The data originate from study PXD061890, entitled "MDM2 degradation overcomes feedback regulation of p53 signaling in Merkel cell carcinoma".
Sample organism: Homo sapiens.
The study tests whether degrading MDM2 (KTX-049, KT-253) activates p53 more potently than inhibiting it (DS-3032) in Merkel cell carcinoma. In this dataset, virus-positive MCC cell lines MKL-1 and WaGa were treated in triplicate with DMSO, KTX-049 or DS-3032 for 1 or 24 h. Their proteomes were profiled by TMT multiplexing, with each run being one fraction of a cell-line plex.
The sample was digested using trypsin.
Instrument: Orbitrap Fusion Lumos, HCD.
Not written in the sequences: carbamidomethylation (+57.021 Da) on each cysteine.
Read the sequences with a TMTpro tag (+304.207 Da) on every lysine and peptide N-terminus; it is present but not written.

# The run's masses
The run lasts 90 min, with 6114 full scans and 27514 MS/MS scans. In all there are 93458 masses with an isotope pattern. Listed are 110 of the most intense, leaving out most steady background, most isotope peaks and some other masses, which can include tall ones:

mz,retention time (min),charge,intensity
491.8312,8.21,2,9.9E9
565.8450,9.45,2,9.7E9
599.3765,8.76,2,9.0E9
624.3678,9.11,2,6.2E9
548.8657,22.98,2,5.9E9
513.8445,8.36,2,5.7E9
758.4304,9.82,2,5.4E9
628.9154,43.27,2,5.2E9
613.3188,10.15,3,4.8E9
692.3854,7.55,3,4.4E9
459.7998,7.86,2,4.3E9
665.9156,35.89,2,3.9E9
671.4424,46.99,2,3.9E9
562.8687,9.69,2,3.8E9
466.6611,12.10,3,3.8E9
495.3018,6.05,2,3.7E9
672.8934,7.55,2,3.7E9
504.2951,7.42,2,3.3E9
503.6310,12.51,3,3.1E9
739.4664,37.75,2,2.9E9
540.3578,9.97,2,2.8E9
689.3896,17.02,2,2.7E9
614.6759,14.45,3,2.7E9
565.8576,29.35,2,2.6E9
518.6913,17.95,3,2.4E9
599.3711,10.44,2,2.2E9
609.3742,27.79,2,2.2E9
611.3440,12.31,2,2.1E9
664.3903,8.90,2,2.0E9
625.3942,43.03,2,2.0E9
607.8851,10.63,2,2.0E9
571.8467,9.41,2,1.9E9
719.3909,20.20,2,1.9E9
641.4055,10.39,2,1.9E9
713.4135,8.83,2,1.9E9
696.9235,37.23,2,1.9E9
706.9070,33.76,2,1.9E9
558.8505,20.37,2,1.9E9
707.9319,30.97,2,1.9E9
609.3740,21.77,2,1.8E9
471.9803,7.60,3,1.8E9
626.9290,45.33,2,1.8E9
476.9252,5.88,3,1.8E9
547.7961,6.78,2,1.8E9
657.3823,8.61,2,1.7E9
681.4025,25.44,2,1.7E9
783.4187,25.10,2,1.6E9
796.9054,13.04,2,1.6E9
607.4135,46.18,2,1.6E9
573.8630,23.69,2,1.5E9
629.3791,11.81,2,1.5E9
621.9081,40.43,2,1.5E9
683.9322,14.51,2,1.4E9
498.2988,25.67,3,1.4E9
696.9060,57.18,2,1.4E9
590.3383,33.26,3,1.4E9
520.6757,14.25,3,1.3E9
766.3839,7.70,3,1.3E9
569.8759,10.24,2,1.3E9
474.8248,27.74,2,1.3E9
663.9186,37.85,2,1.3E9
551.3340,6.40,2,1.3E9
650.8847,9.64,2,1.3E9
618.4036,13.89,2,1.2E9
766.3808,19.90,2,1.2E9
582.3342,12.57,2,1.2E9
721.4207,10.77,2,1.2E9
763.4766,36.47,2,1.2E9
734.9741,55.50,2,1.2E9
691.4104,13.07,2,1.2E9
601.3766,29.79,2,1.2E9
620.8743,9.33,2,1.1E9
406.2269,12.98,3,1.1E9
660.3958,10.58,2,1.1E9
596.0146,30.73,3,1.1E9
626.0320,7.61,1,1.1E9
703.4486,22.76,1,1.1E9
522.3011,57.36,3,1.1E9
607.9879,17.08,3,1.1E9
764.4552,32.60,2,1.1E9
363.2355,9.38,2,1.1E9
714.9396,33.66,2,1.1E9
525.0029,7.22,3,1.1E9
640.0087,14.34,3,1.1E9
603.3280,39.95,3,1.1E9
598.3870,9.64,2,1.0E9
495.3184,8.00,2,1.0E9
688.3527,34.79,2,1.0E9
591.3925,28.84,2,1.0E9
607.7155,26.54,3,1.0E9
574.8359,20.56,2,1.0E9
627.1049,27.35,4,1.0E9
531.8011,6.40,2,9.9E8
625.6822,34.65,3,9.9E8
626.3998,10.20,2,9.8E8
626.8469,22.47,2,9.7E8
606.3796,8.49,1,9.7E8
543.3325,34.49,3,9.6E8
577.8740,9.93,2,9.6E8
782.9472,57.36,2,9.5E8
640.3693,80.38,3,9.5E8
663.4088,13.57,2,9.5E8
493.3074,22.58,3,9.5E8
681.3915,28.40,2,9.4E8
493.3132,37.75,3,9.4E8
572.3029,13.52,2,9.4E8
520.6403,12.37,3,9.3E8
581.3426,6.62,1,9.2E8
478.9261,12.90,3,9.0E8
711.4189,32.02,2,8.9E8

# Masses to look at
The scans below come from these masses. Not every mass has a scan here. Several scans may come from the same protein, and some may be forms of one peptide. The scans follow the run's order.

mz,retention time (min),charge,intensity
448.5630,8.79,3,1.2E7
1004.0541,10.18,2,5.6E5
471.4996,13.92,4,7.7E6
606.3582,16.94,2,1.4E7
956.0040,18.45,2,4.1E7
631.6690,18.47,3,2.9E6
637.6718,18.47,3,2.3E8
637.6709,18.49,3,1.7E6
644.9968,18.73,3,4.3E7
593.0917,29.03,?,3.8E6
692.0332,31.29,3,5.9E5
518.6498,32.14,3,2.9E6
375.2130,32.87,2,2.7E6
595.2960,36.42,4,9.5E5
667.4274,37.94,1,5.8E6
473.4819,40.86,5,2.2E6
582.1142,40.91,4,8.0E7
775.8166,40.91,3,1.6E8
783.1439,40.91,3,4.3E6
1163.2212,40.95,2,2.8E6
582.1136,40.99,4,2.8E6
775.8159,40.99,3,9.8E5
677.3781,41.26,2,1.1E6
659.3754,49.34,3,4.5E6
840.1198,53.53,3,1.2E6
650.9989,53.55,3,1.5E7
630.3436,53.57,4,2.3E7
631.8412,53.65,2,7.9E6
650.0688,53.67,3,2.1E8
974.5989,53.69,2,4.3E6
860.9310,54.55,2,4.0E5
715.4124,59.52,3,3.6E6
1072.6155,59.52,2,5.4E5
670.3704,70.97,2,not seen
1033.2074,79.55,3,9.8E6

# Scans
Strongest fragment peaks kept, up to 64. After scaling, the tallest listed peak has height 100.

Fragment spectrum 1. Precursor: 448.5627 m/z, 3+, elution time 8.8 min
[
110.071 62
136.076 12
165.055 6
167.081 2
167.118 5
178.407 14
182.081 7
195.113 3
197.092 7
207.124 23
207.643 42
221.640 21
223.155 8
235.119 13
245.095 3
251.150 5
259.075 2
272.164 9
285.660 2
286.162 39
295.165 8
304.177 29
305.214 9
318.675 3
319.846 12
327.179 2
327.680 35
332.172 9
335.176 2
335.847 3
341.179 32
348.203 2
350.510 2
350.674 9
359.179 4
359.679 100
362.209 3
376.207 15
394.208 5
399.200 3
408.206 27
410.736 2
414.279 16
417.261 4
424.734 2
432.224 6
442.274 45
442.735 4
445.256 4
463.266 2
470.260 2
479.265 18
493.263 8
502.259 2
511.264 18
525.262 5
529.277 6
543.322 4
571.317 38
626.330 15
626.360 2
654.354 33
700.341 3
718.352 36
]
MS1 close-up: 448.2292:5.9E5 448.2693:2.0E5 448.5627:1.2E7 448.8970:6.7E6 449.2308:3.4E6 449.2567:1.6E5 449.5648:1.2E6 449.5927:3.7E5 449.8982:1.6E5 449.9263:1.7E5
Peptide call: HEM(+15.99)PPHIY
Confidence: 99%
Runners-up: none
Source protein: Myosin-9 (MYH9, P35579) (or a close relative)
Peak assignments:
  182.08 y1 +Y
  295.17 y2 +I
  432.22 y3 +H
  529.28 y4 +P
  626.33 y5 +P
  442.27 b1 +H
  221.64 b1++
  571.32 b2 +E
  286.16 b2++
  718.35 b3 +M(+15.99)
  359.68 b3++
  408.21 b4++ +P
  525.26 b6++ +PH
  511.26 y4-H2O
  654.35 b3-CH4SO
  700.34 b3-H2O
  350.67 b3-H2O++
  399.20 b4-H2O++
  414.28 a1
  543.32 a2
  167.12 int(PP-CO)
  195.11 int(PP)
  207.12 int(PH-CO)
  223.16 int(HI-CO)
  235.12 int(PH)
  245.10 int(M(+15.99)P)
  251.15 int(HI)
  332.17 int(PPH)
  348.20 int(PHI)
  445.26 int(PPHI)
  110.07 imm. H
  136.08 imm. Y
  305.21 cleaved tag

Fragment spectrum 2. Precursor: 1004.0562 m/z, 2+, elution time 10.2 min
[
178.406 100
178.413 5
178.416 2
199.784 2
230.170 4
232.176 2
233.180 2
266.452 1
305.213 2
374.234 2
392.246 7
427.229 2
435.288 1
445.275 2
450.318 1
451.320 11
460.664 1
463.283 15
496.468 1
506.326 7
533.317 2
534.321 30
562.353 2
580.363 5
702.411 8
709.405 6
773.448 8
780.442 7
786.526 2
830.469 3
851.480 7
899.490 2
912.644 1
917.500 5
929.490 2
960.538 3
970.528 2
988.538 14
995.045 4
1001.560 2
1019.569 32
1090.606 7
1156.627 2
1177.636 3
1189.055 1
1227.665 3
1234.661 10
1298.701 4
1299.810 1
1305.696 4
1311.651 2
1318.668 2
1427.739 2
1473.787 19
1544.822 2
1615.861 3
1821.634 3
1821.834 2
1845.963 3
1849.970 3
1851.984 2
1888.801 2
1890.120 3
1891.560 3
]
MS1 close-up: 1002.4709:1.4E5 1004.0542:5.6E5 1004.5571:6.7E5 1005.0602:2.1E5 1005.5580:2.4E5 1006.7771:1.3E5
Peptide call: SAAPAAGSAPAAAEEK
Confidence: 99%
Runners-up: none
Source protein: Large ribosomal subunit protein P2 (RPLP2, P05387)
Peak assignments:
  451.32 y1 +K
  580.36 y2 +E
  709.41 y3 +E
  780.44 y4 +A
  851.48 y5 +A
  1019.57 y7 +PA
  1090.61 y8 +A
  1177.64 y9 +S
  1234.66 y10 +G
  1305.70 y11 +A
  1473.79 y13 +PA
  1544.82 y14 +A
  1615.86 y15 +A
  392.25 b1 +S
  463.28 b2 +A
  534.32 b3 +A
  702.41 b5 +PA
  773.45 b6 +A
  830.47 b7 +G
  917.50 b8 +S
  988.54 b9 +A
  1156.63 b11 +PA
  1227.67 b12 +A
  1298.70 b13 +A
  1427.74 b14 +E
  562.35 y2-H2O
  1001.56 y7-H2O
  445.28 b2-H2O
  899.49 b8-H2O
  970.53 b9-H2O
  435.29 a2
  506.33 a3
  960.54 a9
  995.05 parent-H2O++
  305.21 cleaved tag

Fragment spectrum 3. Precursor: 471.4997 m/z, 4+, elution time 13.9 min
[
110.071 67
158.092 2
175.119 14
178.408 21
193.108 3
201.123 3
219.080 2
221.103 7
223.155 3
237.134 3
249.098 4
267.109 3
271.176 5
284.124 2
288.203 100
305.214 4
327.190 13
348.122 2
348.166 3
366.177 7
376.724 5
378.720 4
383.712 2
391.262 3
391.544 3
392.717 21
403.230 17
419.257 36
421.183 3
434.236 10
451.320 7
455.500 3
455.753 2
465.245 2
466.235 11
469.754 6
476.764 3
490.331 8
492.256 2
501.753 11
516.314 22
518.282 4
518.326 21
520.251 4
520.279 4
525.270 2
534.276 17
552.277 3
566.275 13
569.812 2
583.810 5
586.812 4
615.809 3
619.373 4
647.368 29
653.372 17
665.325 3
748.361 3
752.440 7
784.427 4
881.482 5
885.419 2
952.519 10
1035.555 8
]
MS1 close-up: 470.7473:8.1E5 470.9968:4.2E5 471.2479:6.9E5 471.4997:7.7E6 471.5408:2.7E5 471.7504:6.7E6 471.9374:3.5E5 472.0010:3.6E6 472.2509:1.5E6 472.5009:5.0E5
Peptide call: NVEHM(+15.99)AEVHIDIR
Confidence: 99%
Runners-up: none
Source protein: Checkpoint protein HUS1 (HUS1, O60921)
Peak assignments:
  175.12 y1 +R
  288.20 y2 +I
  403.23 y3 +D
  516.31 y4 +I
  653.37 y5 +H
  327.19 y5++
  752.44 y6 +V
  376.72 y6++
  881.48 y7 +E
  952.52 y8 +A
  476.76 y8++
  419.26 b1 +N
  518.33 b2 +V
  647.37 b3 +E
  784.43 b4 +H
  392.72 b4++
  466.24 b5++ +M(+15.99)
  501.75 b6++ +A
  566.28 b7++ +E
  615.81 b8++ +V
  158.09 y1-NH3
  271.18 y2-NH3
  1035.56 y9-CH4SO
  383.71 b4-H2O++
  391.26 a1
  490.33 a2
  619.37 a3
  455.50 parent-CH4SO++++
  219.08 int(M(+15.99)A)
  237.13 int(VH)
  249.10 int(EH-H2O)
  267.11 int(EH)
  348.12 int(M(+15.99)AE)
  348.17 int(VEH-H2O)
  366.18 int(VEH)
  465.25 int(VHID)
  110.07 imm. H
  305.21 cleaved tag
  455.75 parent-CH4SO++++ isotope

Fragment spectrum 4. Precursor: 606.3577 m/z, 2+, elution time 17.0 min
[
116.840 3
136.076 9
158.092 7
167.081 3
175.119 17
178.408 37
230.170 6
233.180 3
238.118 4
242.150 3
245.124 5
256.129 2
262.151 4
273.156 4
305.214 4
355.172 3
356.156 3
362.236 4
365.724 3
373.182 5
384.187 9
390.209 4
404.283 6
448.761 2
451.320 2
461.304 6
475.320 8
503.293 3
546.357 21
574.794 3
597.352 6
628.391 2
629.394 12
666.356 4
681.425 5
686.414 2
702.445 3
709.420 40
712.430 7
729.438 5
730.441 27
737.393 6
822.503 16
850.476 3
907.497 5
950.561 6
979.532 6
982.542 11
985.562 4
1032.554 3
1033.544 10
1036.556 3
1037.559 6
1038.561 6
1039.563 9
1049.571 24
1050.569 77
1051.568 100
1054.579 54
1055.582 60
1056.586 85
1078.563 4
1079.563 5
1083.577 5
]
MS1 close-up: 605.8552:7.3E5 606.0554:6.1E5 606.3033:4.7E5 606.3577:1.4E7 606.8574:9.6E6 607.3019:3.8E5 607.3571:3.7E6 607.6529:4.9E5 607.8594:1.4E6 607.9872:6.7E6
Peptide call: GLAYIQSR
Confidence: 99%
Runners-up: none
Source protein: TBC1 domain family member 23 (TBC1D23, Q9NUY8)
Peak assignments:
  175.12 y1 +R
  262.15 y2 +S
  390.21 y3 +Q
  503.29 y4 +I
  666.36 y5 +Y
  737.39 y6 +A
  850.48 y7 +L
  362.24 b1 +G
  475.32 b2 +L
  546.36 b3 +A
  709.42 b4 +Y
  822.50 b5 +I
  950.56 b6 +Q
  158.09 y1-NH3
  245.12 y2-NH3
  373.18 y3-NH3
  681.43 a4
  597.35 parent-H2O++
  136.08 imm. Y
  305.21 cleaved tag

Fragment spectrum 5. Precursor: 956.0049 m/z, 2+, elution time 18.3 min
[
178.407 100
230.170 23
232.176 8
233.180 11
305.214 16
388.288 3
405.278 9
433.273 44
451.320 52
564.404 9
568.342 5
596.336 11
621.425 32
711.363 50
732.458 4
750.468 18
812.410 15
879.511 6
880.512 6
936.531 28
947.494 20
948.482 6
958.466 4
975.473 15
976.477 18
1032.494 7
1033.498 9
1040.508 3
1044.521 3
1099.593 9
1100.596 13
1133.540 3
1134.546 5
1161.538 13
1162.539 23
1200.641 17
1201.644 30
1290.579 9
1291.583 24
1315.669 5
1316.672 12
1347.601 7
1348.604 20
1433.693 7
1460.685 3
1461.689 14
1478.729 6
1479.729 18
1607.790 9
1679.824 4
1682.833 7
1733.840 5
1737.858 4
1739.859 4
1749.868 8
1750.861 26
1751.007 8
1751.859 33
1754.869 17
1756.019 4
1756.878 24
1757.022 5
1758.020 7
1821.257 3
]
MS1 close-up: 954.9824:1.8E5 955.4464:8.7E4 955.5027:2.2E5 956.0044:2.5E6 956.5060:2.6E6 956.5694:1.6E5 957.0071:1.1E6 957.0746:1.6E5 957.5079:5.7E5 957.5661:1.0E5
Peptide call: QYDTYGEEGLK
Confidence: 99%
Runners-up: none
Source protein: DnaJ homolog subfamily B member 11 (DNAJB11, Q9UBS4)
Peak assignments:
  451.32 y1 +K
  564.40 y2 +L
  621.43 y3 +G
  750.47 y4 +E
  879.51 y5 +E
  936.53 y6 +G
  1099.59 y7 +Y
  1200.64 y8 +T
  1315.67 y9 +D
  1478.73 y10 +Y
  433.27 b1 +Q
  596.34 b2 +Y
  711.36 b3 +D
  812.41 b4 +T
  975.47 b5 +Y
  1032.49 b6 +G
  1161.54 b7 +E
  1290.58 b8 +E
  1347.60 b9 +G
  1460.69 b10 +L
  732.46 y4-H2O
  405.28 a1
  568.34 a2
  1133.54 a7
  947.49 parent-NH3++
  305.21 cleaved tag
  880.51 y5 isotope
  976.48 b5 isotope
  1033.50 b6 isotope

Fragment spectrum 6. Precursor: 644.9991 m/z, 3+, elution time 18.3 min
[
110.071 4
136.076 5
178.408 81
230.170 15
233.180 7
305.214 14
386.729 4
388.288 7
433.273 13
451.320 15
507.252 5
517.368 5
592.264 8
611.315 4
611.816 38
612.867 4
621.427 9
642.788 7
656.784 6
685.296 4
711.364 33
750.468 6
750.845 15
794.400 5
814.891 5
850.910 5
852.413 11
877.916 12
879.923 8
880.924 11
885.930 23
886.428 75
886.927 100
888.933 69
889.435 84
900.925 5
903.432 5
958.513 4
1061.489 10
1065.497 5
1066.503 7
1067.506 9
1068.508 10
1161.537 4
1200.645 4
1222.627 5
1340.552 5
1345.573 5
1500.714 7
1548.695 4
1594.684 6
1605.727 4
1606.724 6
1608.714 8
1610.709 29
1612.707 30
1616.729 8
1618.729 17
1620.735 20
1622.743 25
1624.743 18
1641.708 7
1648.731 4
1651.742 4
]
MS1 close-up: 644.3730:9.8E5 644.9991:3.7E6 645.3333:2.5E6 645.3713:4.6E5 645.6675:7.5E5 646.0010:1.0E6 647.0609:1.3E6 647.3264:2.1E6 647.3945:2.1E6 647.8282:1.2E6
Peptide call: QYDTYGEEGLK + a sodium ion in place of a proton (+21.982 Da) (site open)
Confidence: 40%
Runners-up: none
Source protein: DnaJ homolog subfamily B member 11 (DNAJB11, Q9UBS4), if the peptide is right
Peak assignments:
  451.32 y1 +K
  621.43 y3 +GL
  750.47 y4 +E
  958.51 y6 +GE(+21.98)
  1222.63 y8 +TY
  611.82 y8++
  1500.71 y10 +YD
  433.27 b1 +Q
  711.36 b3 +YD
  794.40 b4-H2O
  136.08 imm. Y
  305.21 cleaved tag

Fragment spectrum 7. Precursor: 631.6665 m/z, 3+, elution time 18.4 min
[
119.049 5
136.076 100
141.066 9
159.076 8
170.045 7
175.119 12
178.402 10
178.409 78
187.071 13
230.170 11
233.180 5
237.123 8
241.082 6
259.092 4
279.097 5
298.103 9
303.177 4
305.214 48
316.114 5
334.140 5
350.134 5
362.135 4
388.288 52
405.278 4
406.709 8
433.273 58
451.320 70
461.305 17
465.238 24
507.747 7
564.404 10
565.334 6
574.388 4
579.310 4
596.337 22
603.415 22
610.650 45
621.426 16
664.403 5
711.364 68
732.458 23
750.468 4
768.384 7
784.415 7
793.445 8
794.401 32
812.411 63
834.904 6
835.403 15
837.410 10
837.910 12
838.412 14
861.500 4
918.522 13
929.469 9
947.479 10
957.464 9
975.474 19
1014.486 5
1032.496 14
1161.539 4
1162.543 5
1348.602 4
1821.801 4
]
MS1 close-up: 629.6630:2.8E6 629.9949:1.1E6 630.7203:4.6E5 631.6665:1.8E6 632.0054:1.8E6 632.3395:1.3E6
Against scan 5, this peptide measures about 18.02 Da lighter. The peaks in common include that scan's b3, b4, b5, b6, b7, y1, y2 and y3. Shifted by that mass: scan 5's y4 to 732.46, y5 to 861.50, y6 to 918.52.
Peptide call: QYDTYGEE(-18.01)GLK
Confidence: 55%
Runners-up: QYDTYGE(-18.01)EGLK (confidence 35%)
Source protein: DnaJ homolog subfamily B member 11 (DNAJB11, Q9UBS4)
Peak assignments under the best match:
  451.32 y1 +K
  564.40 y2 +L
  621.43 y3 +G
  732.46 y4 +E(-18.01)
  861.50 y5 +E
  918.52 y6 +G
  433.27 b1 +Q
  596.34 b2 +Y
  711.36 b3 +D
  812.41 b4 +T
  975.47 b5 +Y
  1032.50 b6 +G
  1161.54 b7 +E
  603.42 y3-H2O
  579.31 b2-NH3
  794.40 b4-H2O
  957.46 b5-H2O
  1014.49 b6-H2O
  405.28 a1
  784.42 a4
  947.48 a5
  159.08 int(GE-CO)
  187.07 int(GE)
  241.08 int(EE(-18.01))
  279.10 int(YD)
  298.10 int(GEE(-18.01))
  350.13 int(YGE)
  136.08 imm. Y
  305.21 cleaved tag
  1162.54 b7 isotope

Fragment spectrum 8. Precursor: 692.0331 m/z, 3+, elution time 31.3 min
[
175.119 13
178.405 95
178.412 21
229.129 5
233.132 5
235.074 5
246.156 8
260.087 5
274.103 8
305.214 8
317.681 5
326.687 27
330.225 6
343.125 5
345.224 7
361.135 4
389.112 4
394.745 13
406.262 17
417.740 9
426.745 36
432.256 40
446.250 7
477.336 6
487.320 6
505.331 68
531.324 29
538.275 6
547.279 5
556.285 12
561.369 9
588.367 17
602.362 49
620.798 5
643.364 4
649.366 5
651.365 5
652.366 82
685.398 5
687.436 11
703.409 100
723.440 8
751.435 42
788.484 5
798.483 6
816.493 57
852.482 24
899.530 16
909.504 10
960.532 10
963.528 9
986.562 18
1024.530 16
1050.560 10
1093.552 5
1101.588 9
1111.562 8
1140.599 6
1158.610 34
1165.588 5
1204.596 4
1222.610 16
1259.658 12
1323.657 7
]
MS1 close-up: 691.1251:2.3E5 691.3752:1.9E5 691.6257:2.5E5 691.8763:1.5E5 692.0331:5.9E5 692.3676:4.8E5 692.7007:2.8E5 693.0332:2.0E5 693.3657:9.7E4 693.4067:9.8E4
Peptide call: TVM(+15.99)VTGDSM(+15.99)LTAVSVAR
Confidence: 99%
Runners-up: none
Source protein: Polyamine-transporting ATPase 13A3 (ATP13A3, Q9H7F0)
Peak assignments:
  175.12 y1 +R
  246.16 y2 +A
  345.22 y3 +V
  432.26 y4 +S
  531.32 y5 +V
  602.36 y6 +A
  703.41 y7 +T
  816.49 y8 +L
  963.53 y9 +M(+15.99)
  1050.56 y10 +S
  1165.59 y11 +D
  1222.61 y12 +G
  1323.66 y13 +T
  406.26 b1 +T
  505.33 b2 +V
  652.37 b3 +M(+15.99)
  751.44 b4 +V
  852.48 b5 +T
  909.50 b6 +G
  1024.53 b7 +D
  1111.56 b8 +S
  229.13 y2-NH3
  685.40 y7-H2O
  798.48 y8-H2O
  899.53 y9-CH4SO
  986.56 y10-CH4SO
  1101.59 y11-CH4SO
  1158.61 y12-CH4SO
  1204.60 y12-H2O
  1259.66 y13-CH4SO
  487.32 b2-H2O
  588.37 b3-CH4SO
  687.44 b4-CH4SO
  788.48 b5-CH4SO
  960.53 b7-CH4SO
  1093.55 b8-H2O
  477.34 a2
  723.44 a4
  235.07 int(SM(+15.99))
  260.09 int(GDS)
  274.10 int(TGD)
  361.14 int(TGDS)
  305.21 cleaved tag

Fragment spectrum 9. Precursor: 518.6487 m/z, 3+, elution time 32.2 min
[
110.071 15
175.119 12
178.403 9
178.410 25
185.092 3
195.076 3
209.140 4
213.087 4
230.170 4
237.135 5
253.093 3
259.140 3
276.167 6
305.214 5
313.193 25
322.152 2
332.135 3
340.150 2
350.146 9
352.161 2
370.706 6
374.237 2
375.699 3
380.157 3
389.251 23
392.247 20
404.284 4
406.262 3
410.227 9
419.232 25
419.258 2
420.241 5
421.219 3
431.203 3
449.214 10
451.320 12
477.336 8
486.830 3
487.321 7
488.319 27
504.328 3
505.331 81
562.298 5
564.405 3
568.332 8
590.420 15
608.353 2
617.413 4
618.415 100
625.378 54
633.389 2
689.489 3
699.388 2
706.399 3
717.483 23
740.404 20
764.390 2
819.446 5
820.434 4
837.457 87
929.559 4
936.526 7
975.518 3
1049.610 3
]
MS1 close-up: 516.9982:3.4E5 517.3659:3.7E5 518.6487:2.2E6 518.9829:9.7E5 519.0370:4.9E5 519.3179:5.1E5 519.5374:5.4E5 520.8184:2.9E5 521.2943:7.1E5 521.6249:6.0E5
Peptide call: SLLVPDHVITR
Confidence: 99%
Runners-up: none
Source protein: Adenylate kinase 4, mitochondrial (AK4, P27144)
Peak assignments:
  175.12 y1 +R
  276.17 y2 +T
  389.25 y3 +I
  488.32 y4 +V
  625.38 y5 +H
  313.19 y5++
  740.40 y6 +D
  370.71 y6++
  837.46 y7 +P
  419.23 y7++
  936.53 y8 +V
  1049.61 y9 +L
  392.25 b1 +S
  505.33 b2 +L
  618.42 b3 +L
  717.48 b4 +V
  929.56 b6 +PD
  259.14 y2-NH3
  608.35 y5-NH3
  819.45 y7-H2O
  820.43 y7-NH3
  410.23 y7-H2O++
  487.32 b2-H2O
  477.34 a2
  590.42 a3
  689.49 a4
  185.09 int(PD-CO)
  209.14 int(HV-CO)
  213.09 int(PD)
  237.14 int(HV)
  253.09 int(DH)
  350.15 int(PDH)
  352.16 int(DHV)
  449.21 int(VPDH)
  562.30 int(PDHVI)
  110.07 imm. H
  305.21 cleaved tag

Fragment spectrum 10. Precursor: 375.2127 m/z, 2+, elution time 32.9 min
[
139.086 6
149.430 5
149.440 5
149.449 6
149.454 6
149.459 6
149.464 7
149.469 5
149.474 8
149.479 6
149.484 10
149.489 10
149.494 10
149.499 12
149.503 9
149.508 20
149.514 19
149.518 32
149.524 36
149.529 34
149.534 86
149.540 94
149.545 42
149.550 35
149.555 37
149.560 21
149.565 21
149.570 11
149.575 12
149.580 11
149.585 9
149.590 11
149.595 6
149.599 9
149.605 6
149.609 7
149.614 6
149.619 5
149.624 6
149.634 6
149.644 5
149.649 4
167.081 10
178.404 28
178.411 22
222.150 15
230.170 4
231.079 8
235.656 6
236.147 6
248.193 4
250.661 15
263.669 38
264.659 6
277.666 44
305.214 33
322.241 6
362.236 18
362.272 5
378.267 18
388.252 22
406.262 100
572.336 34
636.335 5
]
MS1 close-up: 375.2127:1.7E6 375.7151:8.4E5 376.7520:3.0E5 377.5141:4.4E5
Peptide call: unassigned

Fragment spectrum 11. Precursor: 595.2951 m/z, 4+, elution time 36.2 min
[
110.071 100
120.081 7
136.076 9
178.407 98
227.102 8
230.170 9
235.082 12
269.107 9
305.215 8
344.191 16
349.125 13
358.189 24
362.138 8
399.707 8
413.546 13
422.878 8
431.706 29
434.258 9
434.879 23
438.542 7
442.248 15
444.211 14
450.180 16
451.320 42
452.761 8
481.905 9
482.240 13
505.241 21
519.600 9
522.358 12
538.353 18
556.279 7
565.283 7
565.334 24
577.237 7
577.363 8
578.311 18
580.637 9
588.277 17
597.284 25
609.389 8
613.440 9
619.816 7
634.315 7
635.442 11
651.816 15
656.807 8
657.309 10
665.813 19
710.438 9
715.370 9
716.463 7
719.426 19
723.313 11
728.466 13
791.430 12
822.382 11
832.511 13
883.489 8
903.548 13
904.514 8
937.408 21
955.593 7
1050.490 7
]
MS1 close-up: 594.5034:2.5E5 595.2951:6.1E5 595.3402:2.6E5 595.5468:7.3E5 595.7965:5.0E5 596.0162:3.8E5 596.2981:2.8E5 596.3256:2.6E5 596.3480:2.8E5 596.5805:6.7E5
Peptide call: ESGHM(+15.99)FPSHLLVTATHMY
Confidence: 99%
Runners-up: none
Source protein: TBC1 domain family member 23 (TBC1D23, Q9NUY8)
Peak assignments:
  450.18 y3 +HMY
  723.31 y6 +TAT
  822.38 y7 +V
  434.26 b1 +E
  578.31 b3 +SG
  715.37 b4 +H
  358.19 b4++
  431.71 b5++ +M(+15.99)
  505.24 b6++ +F
  597.28 b8++ +PS
  665.81 b9++ +H
  444.21 b9+++
  481.91 b10+++ +L
  519.60 b11+++ +L
  588.28 b8-H2O++
  656.81 b9-H2O++
  110.07 imm. H
  120.08 imm. F
  136.08 imm. Y
  305.22 cleaved tag
  482.24 b10+++ isotope
  657.31 b9-H2O++ isotope

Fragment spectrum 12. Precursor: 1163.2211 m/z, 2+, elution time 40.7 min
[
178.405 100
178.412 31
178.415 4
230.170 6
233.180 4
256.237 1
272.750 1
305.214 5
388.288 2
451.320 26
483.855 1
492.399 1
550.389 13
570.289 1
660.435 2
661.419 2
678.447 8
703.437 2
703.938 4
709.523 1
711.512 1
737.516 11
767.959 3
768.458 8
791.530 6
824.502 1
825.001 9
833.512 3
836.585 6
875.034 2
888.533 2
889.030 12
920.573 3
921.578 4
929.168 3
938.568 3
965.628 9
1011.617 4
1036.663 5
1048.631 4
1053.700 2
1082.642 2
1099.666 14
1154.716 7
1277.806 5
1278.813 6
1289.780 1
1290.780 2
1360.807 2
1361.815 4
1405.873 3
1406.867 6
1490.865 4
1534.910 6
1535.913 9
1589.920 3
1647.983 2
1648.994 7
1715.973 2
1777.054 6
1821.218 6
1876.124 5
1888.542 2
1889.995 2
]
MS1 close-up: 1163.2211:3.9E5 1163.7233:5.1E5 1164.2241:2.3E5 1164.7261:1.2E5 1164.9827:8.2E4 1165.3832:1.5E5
Peptide call: KVEAQLQELQVK
Confidence: 99%
Runners-up: none
Source protein: Myosin-9 (MYH9, P35579)
Peak assignments:
  451.32 y1 +K
  550.39 y2 +V
  678.45 y3 +Q
  791.53 y4 +L
  920.57 y5 +E
  1048.63 y6 +Q
  1289.78 y8 +QL
  1360.81 y9 +A
  737.52 b1 +K
  836.59 b2 +V
  965.63 b3 +E
  1036.66 b4 +A
  1277.81 b6 +QL
  1405.87 b7 +Q
  703.44 b7++
  1534.91 b8 +E
  767.96 b8++
  1647.98 b9 +L
  824.50 b9++
  888.53 b10++ +Q
  660.44 y3-H2O
  661.42 y3-NH3
  709.52 a1
  1154.72 parent-NH3++
  305.21 cleaved tag
  921.58 y5 isotope
  1278.81 b6 isotope
  1535.91 b8 isotope

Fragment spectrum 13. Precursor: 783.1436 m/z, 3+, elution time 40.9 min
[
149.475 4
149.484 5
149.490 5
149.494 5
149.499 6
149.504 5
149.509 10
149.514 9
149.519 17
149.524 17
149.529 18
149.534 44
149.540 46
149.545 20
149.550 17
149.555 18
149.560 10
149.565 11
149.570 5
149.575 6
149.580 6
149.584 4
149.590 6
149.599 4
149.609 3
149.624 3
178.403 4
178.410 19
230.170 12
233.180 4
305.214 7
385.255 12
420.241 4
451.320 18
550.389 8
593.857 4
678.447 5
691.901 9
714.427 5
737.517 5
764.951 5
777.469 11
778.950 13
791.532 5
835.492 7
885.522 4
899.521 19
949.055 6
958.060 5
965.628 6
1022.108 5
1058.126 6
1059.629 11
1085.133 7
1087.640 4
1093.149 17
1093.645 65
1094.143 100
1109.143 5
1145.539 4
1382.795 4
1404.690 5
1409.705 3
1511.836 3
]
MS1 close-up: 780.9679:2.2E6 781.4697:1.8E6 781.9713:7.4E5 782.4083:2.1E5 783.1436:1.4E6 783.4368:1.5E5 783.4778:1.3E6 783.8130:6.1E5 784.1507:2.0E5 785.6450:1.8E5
Peptide call: unknown

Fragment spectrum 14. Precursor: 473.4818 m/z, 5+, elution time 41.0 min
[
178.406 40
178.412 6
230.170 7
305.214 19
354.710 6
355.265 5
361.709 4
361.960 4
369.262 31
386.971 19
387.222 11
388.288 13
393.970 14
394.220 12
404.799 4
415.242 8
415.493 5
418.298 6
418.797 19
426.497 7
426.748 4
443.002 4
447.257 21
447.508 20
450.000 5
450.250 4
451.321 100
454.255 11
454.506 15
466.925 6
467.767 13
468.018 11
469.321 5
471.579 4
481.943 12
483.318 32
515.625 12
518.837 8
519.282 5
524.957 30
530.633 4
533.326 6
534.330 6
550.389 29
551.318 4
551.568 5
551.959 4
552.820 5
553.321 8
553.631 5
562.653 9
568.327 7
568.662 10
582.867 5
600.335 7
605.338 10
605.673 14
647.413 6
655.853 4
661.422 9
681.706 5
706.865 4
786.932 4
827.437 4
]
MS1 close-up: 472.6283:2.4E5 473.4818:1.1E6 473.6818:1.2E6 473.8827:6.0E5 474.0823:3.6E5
Relative to scan 12, this peptide measures about 37.94 Da heavier. The peaks in common include scan 12's y1 and y2. Moved by the same mass, divided by the ion's charge: that scan's b8++ to 786.93.
Peptide call: KVEAQLQELQVK with a calcium ion in place of two protons (+37.947 Da) (unlocalised)
Confidence: 90%
Runners-up: none
Source protein: Myosin-9 (MYH9, P35579)
Peak assignments:
  451.32 y1 +K
  550.39 y2 +V
  600.34 y7++
  369.26 b1++ +K
  418.80 b2++ +V
  483.32 b3++ +E
  518.84 b4++ +A
  582.87 b5++ +Q
  786.93 b8++ +LQE(+37.95)
  661.42 y3-NH3
  655.85 y8-NH3++
  305.21 cleaved tag

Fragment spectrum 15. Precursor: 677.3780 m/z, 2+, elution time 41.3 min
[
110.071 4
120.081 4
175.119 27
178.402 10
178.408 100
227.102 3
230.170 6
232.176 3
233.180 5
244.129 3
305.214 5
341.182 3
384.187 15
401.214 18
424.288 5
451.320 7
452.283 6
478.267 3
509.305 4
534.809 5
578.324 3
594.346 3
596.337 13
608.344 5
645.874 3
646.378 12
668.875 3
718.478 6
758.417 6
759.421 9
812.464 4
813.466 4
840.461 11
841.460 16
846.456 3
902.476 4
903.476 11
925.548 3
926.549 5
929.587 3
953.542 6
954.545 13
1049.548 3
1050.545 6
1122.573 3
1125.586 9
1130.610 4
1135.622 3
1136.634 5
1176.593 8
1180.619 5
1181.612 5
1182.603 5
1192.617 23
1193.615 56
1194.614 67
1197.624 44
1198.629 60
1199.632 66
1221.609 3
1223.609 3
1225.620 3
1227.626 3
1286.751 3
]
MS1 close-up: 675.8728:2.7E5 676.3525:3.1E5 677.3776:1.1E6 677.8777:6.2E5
Peptide call: FGSPFIPER
Confidence: 99%
Runners-up: none
Source protein: Histone-lysine N-methyltransferase SETD5 (SETD5, Q9C0A6)
Peak assignments:
  175.12 y1 +R
  401.21 y3 +PE
  758.42 y6 +PFI
  902.48 y8 +GS
  452.28 b1 +F
  509.31 b2 +G
  596.34 b3 +S
  840.46 b5 +PF
  953.54 b6 +I
  384.19 y3-NH3
  578.32 b3-H2O
  424.29 a1
  812.46 a5
  925.55 a6
  120.08 imm. F
  305.21 cleaved tag
  813.47 a5 isotope

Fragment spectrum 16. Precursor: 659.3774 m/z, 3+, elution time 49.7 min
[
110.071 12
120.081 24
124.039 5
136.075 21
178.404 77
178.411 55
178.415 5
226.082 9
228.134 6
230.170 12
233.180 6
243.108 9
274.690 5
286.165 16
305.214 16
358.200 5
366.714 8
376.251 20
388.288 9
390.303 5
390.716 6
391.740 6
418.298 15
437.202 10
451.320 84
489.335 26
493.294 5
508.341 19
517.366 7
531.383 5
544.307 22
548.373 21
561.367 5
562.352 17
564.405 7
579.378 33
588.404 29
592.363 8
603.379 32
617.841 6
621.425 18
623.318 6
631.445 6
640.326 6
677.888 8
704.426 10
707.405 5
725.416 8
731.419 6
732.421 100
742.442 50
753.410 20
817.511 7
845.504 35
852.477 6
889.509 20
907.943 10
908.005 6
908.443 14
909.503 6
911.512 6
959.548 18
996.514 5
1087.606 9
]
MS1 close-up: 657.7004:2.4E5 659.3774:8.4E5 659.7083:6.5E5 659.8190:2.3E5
Peptide call: ALNEINQFYQK
Confidence: 99%
Runners-up: none
Source protein: Alpha-S2-casein (CSN1S2, P02663, Bos taurus), a common contaminant
Peak assignments:
  451.32 y1 +K
  579.38 y2 +Q
  742.44 y3 +Y
  889.51 y4 +F
  376.25 b1 +A
  489.34 b2 +L
  603.38 b3 +N
  732.42 b4 +E
  845.50 b5 +I
  959.55 b6 +N
  1087.61 b7 +Q
  561.37 y2-H2O
  562.35 y2-NH3
  725.42 y3-NH3
  704.43 a4
  817.51 a5
  228.13 int(LN)
  243.11 int(NQ)
  120.08 imm. F
  136.08 imm. Y
  305.21 cleaved tag

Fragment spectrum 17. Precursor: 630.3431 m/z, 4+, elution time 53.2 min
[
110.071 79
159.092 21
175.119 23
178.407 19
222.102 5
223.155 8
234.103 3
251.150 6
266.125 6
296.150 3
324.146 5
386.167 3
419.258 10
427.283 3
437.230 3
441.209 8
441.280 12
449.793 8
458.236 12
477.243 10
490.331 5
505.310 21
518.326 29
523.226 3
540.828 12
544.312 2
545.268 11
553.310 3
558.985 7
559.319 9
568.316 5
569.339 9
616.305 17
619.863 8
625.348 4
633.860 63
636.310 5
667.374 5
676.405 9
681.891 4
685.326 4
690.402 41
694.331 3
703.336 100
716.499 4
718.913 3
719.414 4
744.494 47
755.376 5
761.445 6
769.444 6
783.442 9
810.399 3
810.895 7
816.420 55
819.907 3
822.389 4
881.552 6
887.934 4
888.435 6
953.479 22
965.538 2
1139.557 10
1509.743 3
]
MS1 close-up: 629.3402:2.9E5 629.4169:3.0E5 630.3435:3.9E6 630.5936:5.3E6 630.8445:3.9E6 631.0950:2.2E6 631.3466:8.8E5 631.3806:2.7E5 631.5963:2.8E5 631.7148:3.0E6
Peptide call: NVLLHQAGEIWHISASPADR
Confidence: 99%
Runners-up: none
Source protein: EARP and GARP complex-interacting protein 1 (EIPR1, Q53HC9)
Peak assignments:
  175.12 y1 +R
  458.24 y4 +PAD
  545.27 y5 +S
  616.31 y6 +A
  703.34 y7 +S
  816.42 y8 +I
  953.48 y9 +H
  477.24 y9++
  1139.56 y10 +W
  1509.74 y14
  755.38 y14++
  887.93 y16++ +HQ
  419.26 b1 +N
  518.33 b2 +V
  744.49 b4 +LL
  881.55 b5 +H
  441.28 b5++
  505.31 b6++ +Q
  540.83 b7++ +A
  569.34 b8++ +G
  633.86 b9++ +E
  690.40 b10++ +I
  783.44 b11++ +W
  568.32 b12+++ +H
  441.21 y4-NH3
  685.33 y7-H2O
  810.40 y15-H2O++
  810.90 y15-NH3++
  625.35 b9-NH3++
  681.89 b10-NH3++
  490.33 a2
  716.50 a4
  223.16 int(LH-CO)
  251.15 int(LH)
  266.13 int(HQ)
  296.15 int(WH-CO)
  324.15 int(WH)
  386.17 int(QAGE)
  437.23 int(IWH)
  110.07 imm. H
  159.09 imm. W
  888.44 y16++ isotope

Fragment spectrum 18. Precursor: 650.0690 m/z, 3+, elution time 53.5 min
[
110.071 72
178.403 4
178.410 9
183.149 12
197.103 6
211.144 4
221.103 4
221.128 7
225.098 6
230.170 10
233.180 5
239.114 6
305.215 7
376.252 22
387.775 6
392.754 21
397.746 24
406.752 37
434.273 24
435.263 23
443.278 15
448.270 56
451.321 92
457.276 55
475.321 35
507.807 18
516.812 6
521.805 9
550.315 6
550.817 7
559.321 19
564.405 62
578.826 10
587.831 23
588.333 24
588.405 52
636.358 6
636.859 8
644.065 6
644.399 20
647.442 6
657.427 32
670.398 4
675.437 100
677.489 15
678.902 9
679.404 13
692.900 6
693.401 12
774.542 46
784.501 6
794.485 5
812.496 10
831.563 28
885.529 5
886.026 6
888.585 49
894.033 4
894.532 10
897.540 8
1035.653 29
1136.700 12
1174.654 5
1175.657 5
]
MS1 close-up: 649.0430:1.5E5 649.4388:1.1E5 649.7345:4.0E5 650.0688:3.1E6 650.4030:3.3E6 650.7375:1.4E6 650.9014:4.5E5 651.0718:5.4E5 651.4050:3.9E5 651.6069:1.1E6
Peptide call: AVLSHTFGGPLLK
Confidence: 99%
Runners-up: none
Source protein: Zinc finger protein 385A (ZNF385A, Q96PM9)
Peak assignments:
  451.32 y1 +K
  564.41 y2 +L
  677.49 y3 +L
  774.54 y4 +P
  387.78 y4++
  831.56 y5 +G
  888.59 y6 +G
  1035.65 y7 +F
  1136.70 y8 +T
  376.25 b1 +A
  475.32 b2 +V
  588.41 b3 +L
  675.44 b4 +S
  812.50 b5 +H
  406.75 b5++
  457.28 b6++ +T
  559.32 b8++ +FG
  1174.65 b9 +G
  587.83 b9++
  636.36 b10++ +P
  692.90 b11++ +L
  657.43 b4-H2O
  794.49 b5-H2O
  397.75 b5-H2O++
  448.27 b6-H2O++
  521.81 b7-H2O++
  550.32 b8-H2O++
  578.83 b9-H2O++
  647.44 a4
  784.50 a5
  644.07 parent-H2O+++
  644.40 parent-NH3+++
  183.15 int(PL-CO)
  197.10 int(SH-CO)
  211.14 int(PL)
  221.10 int(HT-H2O)
  225.10 int(SH)
  239.11 int(HT)
  110.07 imm. H
  305.22 cleaved tag
  550.82 b8-H2O++ isotope
  588.33 b9++ isotope
  636.86 b10++ isotope
  1175.66 b9 isotope

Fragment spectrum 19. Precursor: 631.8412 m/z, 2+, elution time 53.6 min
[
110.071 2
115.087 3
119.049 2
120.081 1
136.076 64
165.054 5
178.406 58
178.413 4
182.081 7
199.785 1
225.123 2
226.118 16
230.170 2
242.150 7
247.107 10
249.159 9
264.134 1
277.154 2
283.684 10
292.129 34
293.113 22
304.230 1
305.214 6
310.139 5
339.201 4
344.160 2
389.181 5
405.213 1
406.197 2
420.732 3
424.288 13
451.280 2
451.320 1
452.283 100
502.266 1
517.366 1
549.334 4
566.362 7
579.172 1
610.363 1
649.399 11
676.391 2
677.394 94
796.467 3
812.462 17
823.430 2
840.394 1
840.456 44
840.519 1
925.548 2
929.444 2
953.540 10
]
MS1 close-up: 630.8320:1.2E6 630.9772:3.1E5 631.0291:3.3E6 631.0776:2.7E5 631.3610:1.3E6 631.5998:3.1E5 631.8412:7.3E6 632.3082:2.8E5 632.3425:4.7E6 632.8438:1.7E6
Peptide call: FPQYLQY
Confidence: 99%
Runners-up: none
Source protein: Alpha-S2-casein (CSN1S2, P02663, Bos taurus), a common contaminant
Peak assignments:
  182.08 y1 +Y
  310.14 y2 +Q
  452.28 b1 +F
  549.33 b2 +P
  677.39 b3 +Q
  840.46 b4 +Y
  953.54 b5 +L
  292.13 y2-H2O
  293.11 y2-NH3
  405.21 y3-H2O
  406.20 y3-NH3
  823.43 b4-NH3
  424.29 a1
  649.40 a3
  812.46 a4
  925.55 a5
  226.12 int(PQ)
  242.15 int(LQ)
  249.16 int(YL-CO)
  277.15 int(YL)
  389.18 int(PQY)
  502.27 int(PQYL)
  120.08 imm. F
  136.08 imm. Y
  305.21 cleaved tag

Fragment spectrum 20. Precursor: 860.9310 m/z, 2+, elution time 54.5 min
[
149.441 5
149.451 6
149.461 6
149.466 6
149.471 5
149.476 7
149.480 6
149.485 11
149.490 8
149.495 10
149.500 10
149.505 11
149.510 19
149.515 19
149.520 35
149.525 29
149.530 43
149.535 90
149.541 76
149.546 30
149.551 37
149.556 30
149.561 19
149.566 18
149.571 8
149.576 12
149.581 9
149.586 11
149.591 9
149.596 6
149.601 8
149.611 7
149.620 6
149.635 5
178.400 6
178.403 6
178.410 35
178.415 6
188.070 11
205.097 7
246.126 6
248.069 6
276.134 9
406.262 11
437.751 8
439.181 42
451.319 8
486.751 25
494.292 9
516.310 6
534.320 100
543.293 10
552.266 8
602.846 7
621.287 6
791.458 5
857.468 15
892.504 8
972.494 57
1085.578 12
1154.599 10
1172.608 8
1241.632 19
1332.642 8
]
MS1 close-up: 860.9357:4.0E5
Peptide call: no reliable match

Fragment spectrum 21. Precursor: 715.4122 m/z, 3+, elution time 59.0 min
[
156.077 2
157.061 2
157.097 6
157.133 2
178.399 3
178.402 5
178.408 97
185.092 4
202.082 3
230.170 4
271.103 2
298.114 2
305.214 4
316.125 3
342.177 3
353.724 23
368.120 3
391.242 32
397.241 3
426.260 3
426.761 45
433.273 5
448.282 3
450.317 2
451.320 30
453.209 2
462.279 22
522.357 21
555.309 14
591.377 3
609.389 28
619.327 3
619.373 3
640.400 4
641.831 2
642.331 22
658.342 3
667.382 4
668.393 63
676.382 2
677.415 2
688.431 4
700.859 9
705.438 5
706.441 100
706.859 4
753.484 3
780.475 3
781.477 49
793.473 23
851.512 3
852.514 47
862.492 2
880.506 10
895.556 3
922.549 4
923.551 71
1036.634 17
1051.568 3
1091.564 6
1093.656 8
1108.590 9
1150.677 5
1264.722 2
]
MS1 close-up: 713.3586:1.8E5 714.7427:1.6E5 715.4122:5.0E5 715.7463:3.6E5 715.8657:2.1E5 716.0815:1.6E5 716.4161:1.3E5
Peptide call: SYLLAALGGNSSPSAK
Confidence: 99%
Runners-up: none
Source protein: Large ribosomal subunit protein P2 (RPLP2, P05387)
Peak assignments:
  451.32 y1 +K
  522.36 y2 +A
  609.39 y3 +S
  706.44 y4 +P
  353.72 y4++
  793.47 y5 +S
  397.24 y5++
  880.51 y6 +S
  1051.57 y8 +GN
  1108.59 y9 +G
  555.31 b2 +SY
  668.39 b3 +L
  781.48 b4 +L
  852.51 b5 +A
  923.55 b6 +A
  1036.63 b7 +L
  1093.66 b8 +G
  1150.68 b9 +G
  1264.72 b10 +N
  591.38 y3-H2O
  688.43 y4-H2O
  862.49 y6-H2O
  1091.56 y9-NH3
  640.40 a3
  753.48 a4
  895.56 a6
  157.10 int(SP-CO)
  185.09 int(SP)
  202.08 int(NS)
  316.13 int(GGNS)
  342.18 int(LGGN)
  305.21 cleaved tag

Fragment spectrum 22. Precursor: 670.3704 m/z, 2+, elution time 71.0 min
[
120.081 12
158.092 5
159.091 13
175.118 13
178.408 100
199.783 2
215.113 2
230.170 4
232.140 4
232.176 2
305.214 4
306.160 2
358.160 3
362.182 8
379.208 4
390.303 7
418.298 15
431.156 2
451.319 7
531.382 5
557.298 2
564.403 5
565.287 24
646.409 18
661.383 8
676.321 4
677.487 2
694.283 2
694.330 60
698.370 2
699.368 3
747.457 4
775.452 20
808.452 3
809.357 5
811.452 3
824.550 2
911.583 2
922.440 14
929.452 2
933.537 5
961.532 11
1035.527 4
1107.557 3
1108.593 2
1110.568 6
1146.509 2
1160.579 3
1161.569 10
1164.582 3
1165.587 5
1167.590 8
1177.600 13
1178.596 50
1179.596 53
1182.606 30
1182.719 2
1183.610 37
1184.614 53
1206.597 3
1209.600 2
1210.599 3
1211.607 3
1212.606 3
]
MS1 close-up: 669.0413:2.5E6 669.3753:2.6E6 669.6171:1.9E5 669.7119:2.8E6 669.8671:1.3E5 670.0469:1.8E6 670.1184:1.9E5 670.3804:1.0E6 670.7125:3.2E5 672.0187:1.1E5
Peptide call: ILDEWFGR
Confidence: 99%
Runners-up: none
Source protein: DIS3-like exonuclease 2 (DIS3L2, Q8IYB7)
Peak assignments:
  175.12 y1 +R
  232.14 y2 +G
  379.21 y3 +F
  565.29 y4 +W
  694.33 y5 +E
  809.36 y6 +D
  922.44 y7 +L
  418.30 b1 +I
  531.38 b2 +L
  646.41 b3 +D
  775.45 b4 +E
  961.53 b5 +W
  1108.59 b6 +F
  158.09 y1-NH3
  215.11 y2-NH3
  362.18 y3-NH3
  676.32 y5-H2O
  390.30 a1
  747.46 a4
  933.54 a5
  358.16 int(LDE)
  431.16 int(DEW)
  120.08 imm. F
  159.09 imm. W
  305.21 cleaved tag

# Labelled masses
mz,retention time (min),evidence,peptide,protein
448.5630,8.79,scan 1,HEM(+15.99)PPHIY,MYH9 (or a close relative)
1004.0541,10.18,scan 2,SAAPAAGSAPAAAEEK,RPLP2
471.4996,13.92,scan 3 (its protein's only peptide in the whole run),NVEHM(+15.99)AEVHIDIR,HUS1 (rests on one peptide)
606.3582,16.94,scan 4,GLAYIQSR,TBC1D23
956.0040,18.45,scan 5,QYDTYGEEGLK,DNAJB11
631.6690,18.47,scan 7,QYDTYGEE(-18.01)GLK (site uncertain),DNAJB11
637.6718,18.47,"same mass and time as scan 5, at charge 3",QYDTYGEEGLK,DNAJB11
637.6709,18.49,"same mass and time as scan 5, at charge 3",QYDTYGEEGLK,DNAJB11
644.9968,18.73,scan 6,QYDTYGEEGLK with a sodium ion in place of a proton (+21.982 Da) (unlocalised) (only a guess),"DNAJB11, if the peptide is right"
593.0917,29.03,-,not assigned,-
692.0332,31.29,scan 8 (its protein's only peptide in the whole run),TVM(+15.99)VTGDSM(+15.99)LTAVSVAR,ATP13A3 (rests on one peptide)
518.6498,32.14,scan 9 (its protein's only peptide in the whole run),SLLVPDHVITR,AK4 (rests on one peptide)
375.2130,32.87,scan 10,not assigned,-
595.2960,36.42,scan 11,ESGHM(+15.99)FPSHLLVTATHMY,TBC1D23
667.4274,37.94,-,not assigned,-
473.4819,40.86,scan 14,"KVEAQLQELQVK plus a calcium ion in place of two protons (+37.947 Da), site not determined",MYH9
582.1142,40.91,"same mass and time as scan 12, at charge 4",KVEAQLQELQVK,MYH9
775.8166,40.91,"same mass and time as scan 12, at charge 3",KVEAQLQELQVK,MYH9
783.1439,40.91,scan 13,not assigned,-
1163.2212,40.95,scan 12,KVEAQLQELQVK,MYH9
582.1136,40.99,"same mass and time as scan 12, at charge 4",KVEAQLQELQVK,MYH9
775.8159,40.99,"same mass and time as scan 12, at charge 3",KVEAQLQELQVK,MYH9
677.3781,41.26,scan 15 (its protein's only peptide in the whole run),FGSPFIPER,SETD5 (rests on one peptide)
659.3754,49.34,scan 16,ALNEINQFYQK,"CSN1S2 of Bos taurus, a contaminant"
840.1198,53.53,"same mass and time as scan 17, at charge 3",NVLLHQAGEIWHISASPADR,EIPR1
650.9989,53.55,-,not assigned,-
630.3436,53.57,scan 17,NVLLHQAGEIWHISASPADR,EIPR1
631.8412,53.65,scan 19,FPQYLQY,"CSN1S2 of Bos taurus, a contaminant"
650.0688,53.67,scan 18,AVLSHTFGGPLLK,ZNF385A
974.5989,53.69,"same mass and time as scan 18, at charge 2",AVLSHTFGGPLLK,ZNF385A
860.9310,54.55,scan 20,not assigned,-
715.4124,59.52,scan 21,SYLLAALGGNSSPSAK,RPLP2
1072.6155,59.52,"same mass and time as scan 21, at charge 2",SYLLAALGGNSSPSAK,RPLP2
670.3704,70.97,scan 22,ILDEWFGR,DIS3L2
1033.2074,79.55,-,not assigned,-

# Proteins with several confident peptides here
- Scans 1, 12 and 14: 2 peptides of Myosin-9 (MYH9, P35579). These scans cover residues 144-151 and 1249-1260 of its 1960 residues. 1 of the peptides could also come from a close relative.
- Scans 2 and 21: 2 peptides of Large ribosomal subunit protein P2 (RPLP2, P05387). These scans cover residues 6-21 and 79-94 of its 115 residues.
- Scans 4 and 11: 2 peptides of TBC1 domain family member 23 (TBC1D23, Q9NUY8). These scans cover residues 601-618 and 628-635 of its 699 residues.
- Scans 16 and 19: 2 peptides of Alpha-S2-casein (CSN1S2, P02663, Bos taurus), a common contaminant. These scans cover residues 96-113 of its 222 residues.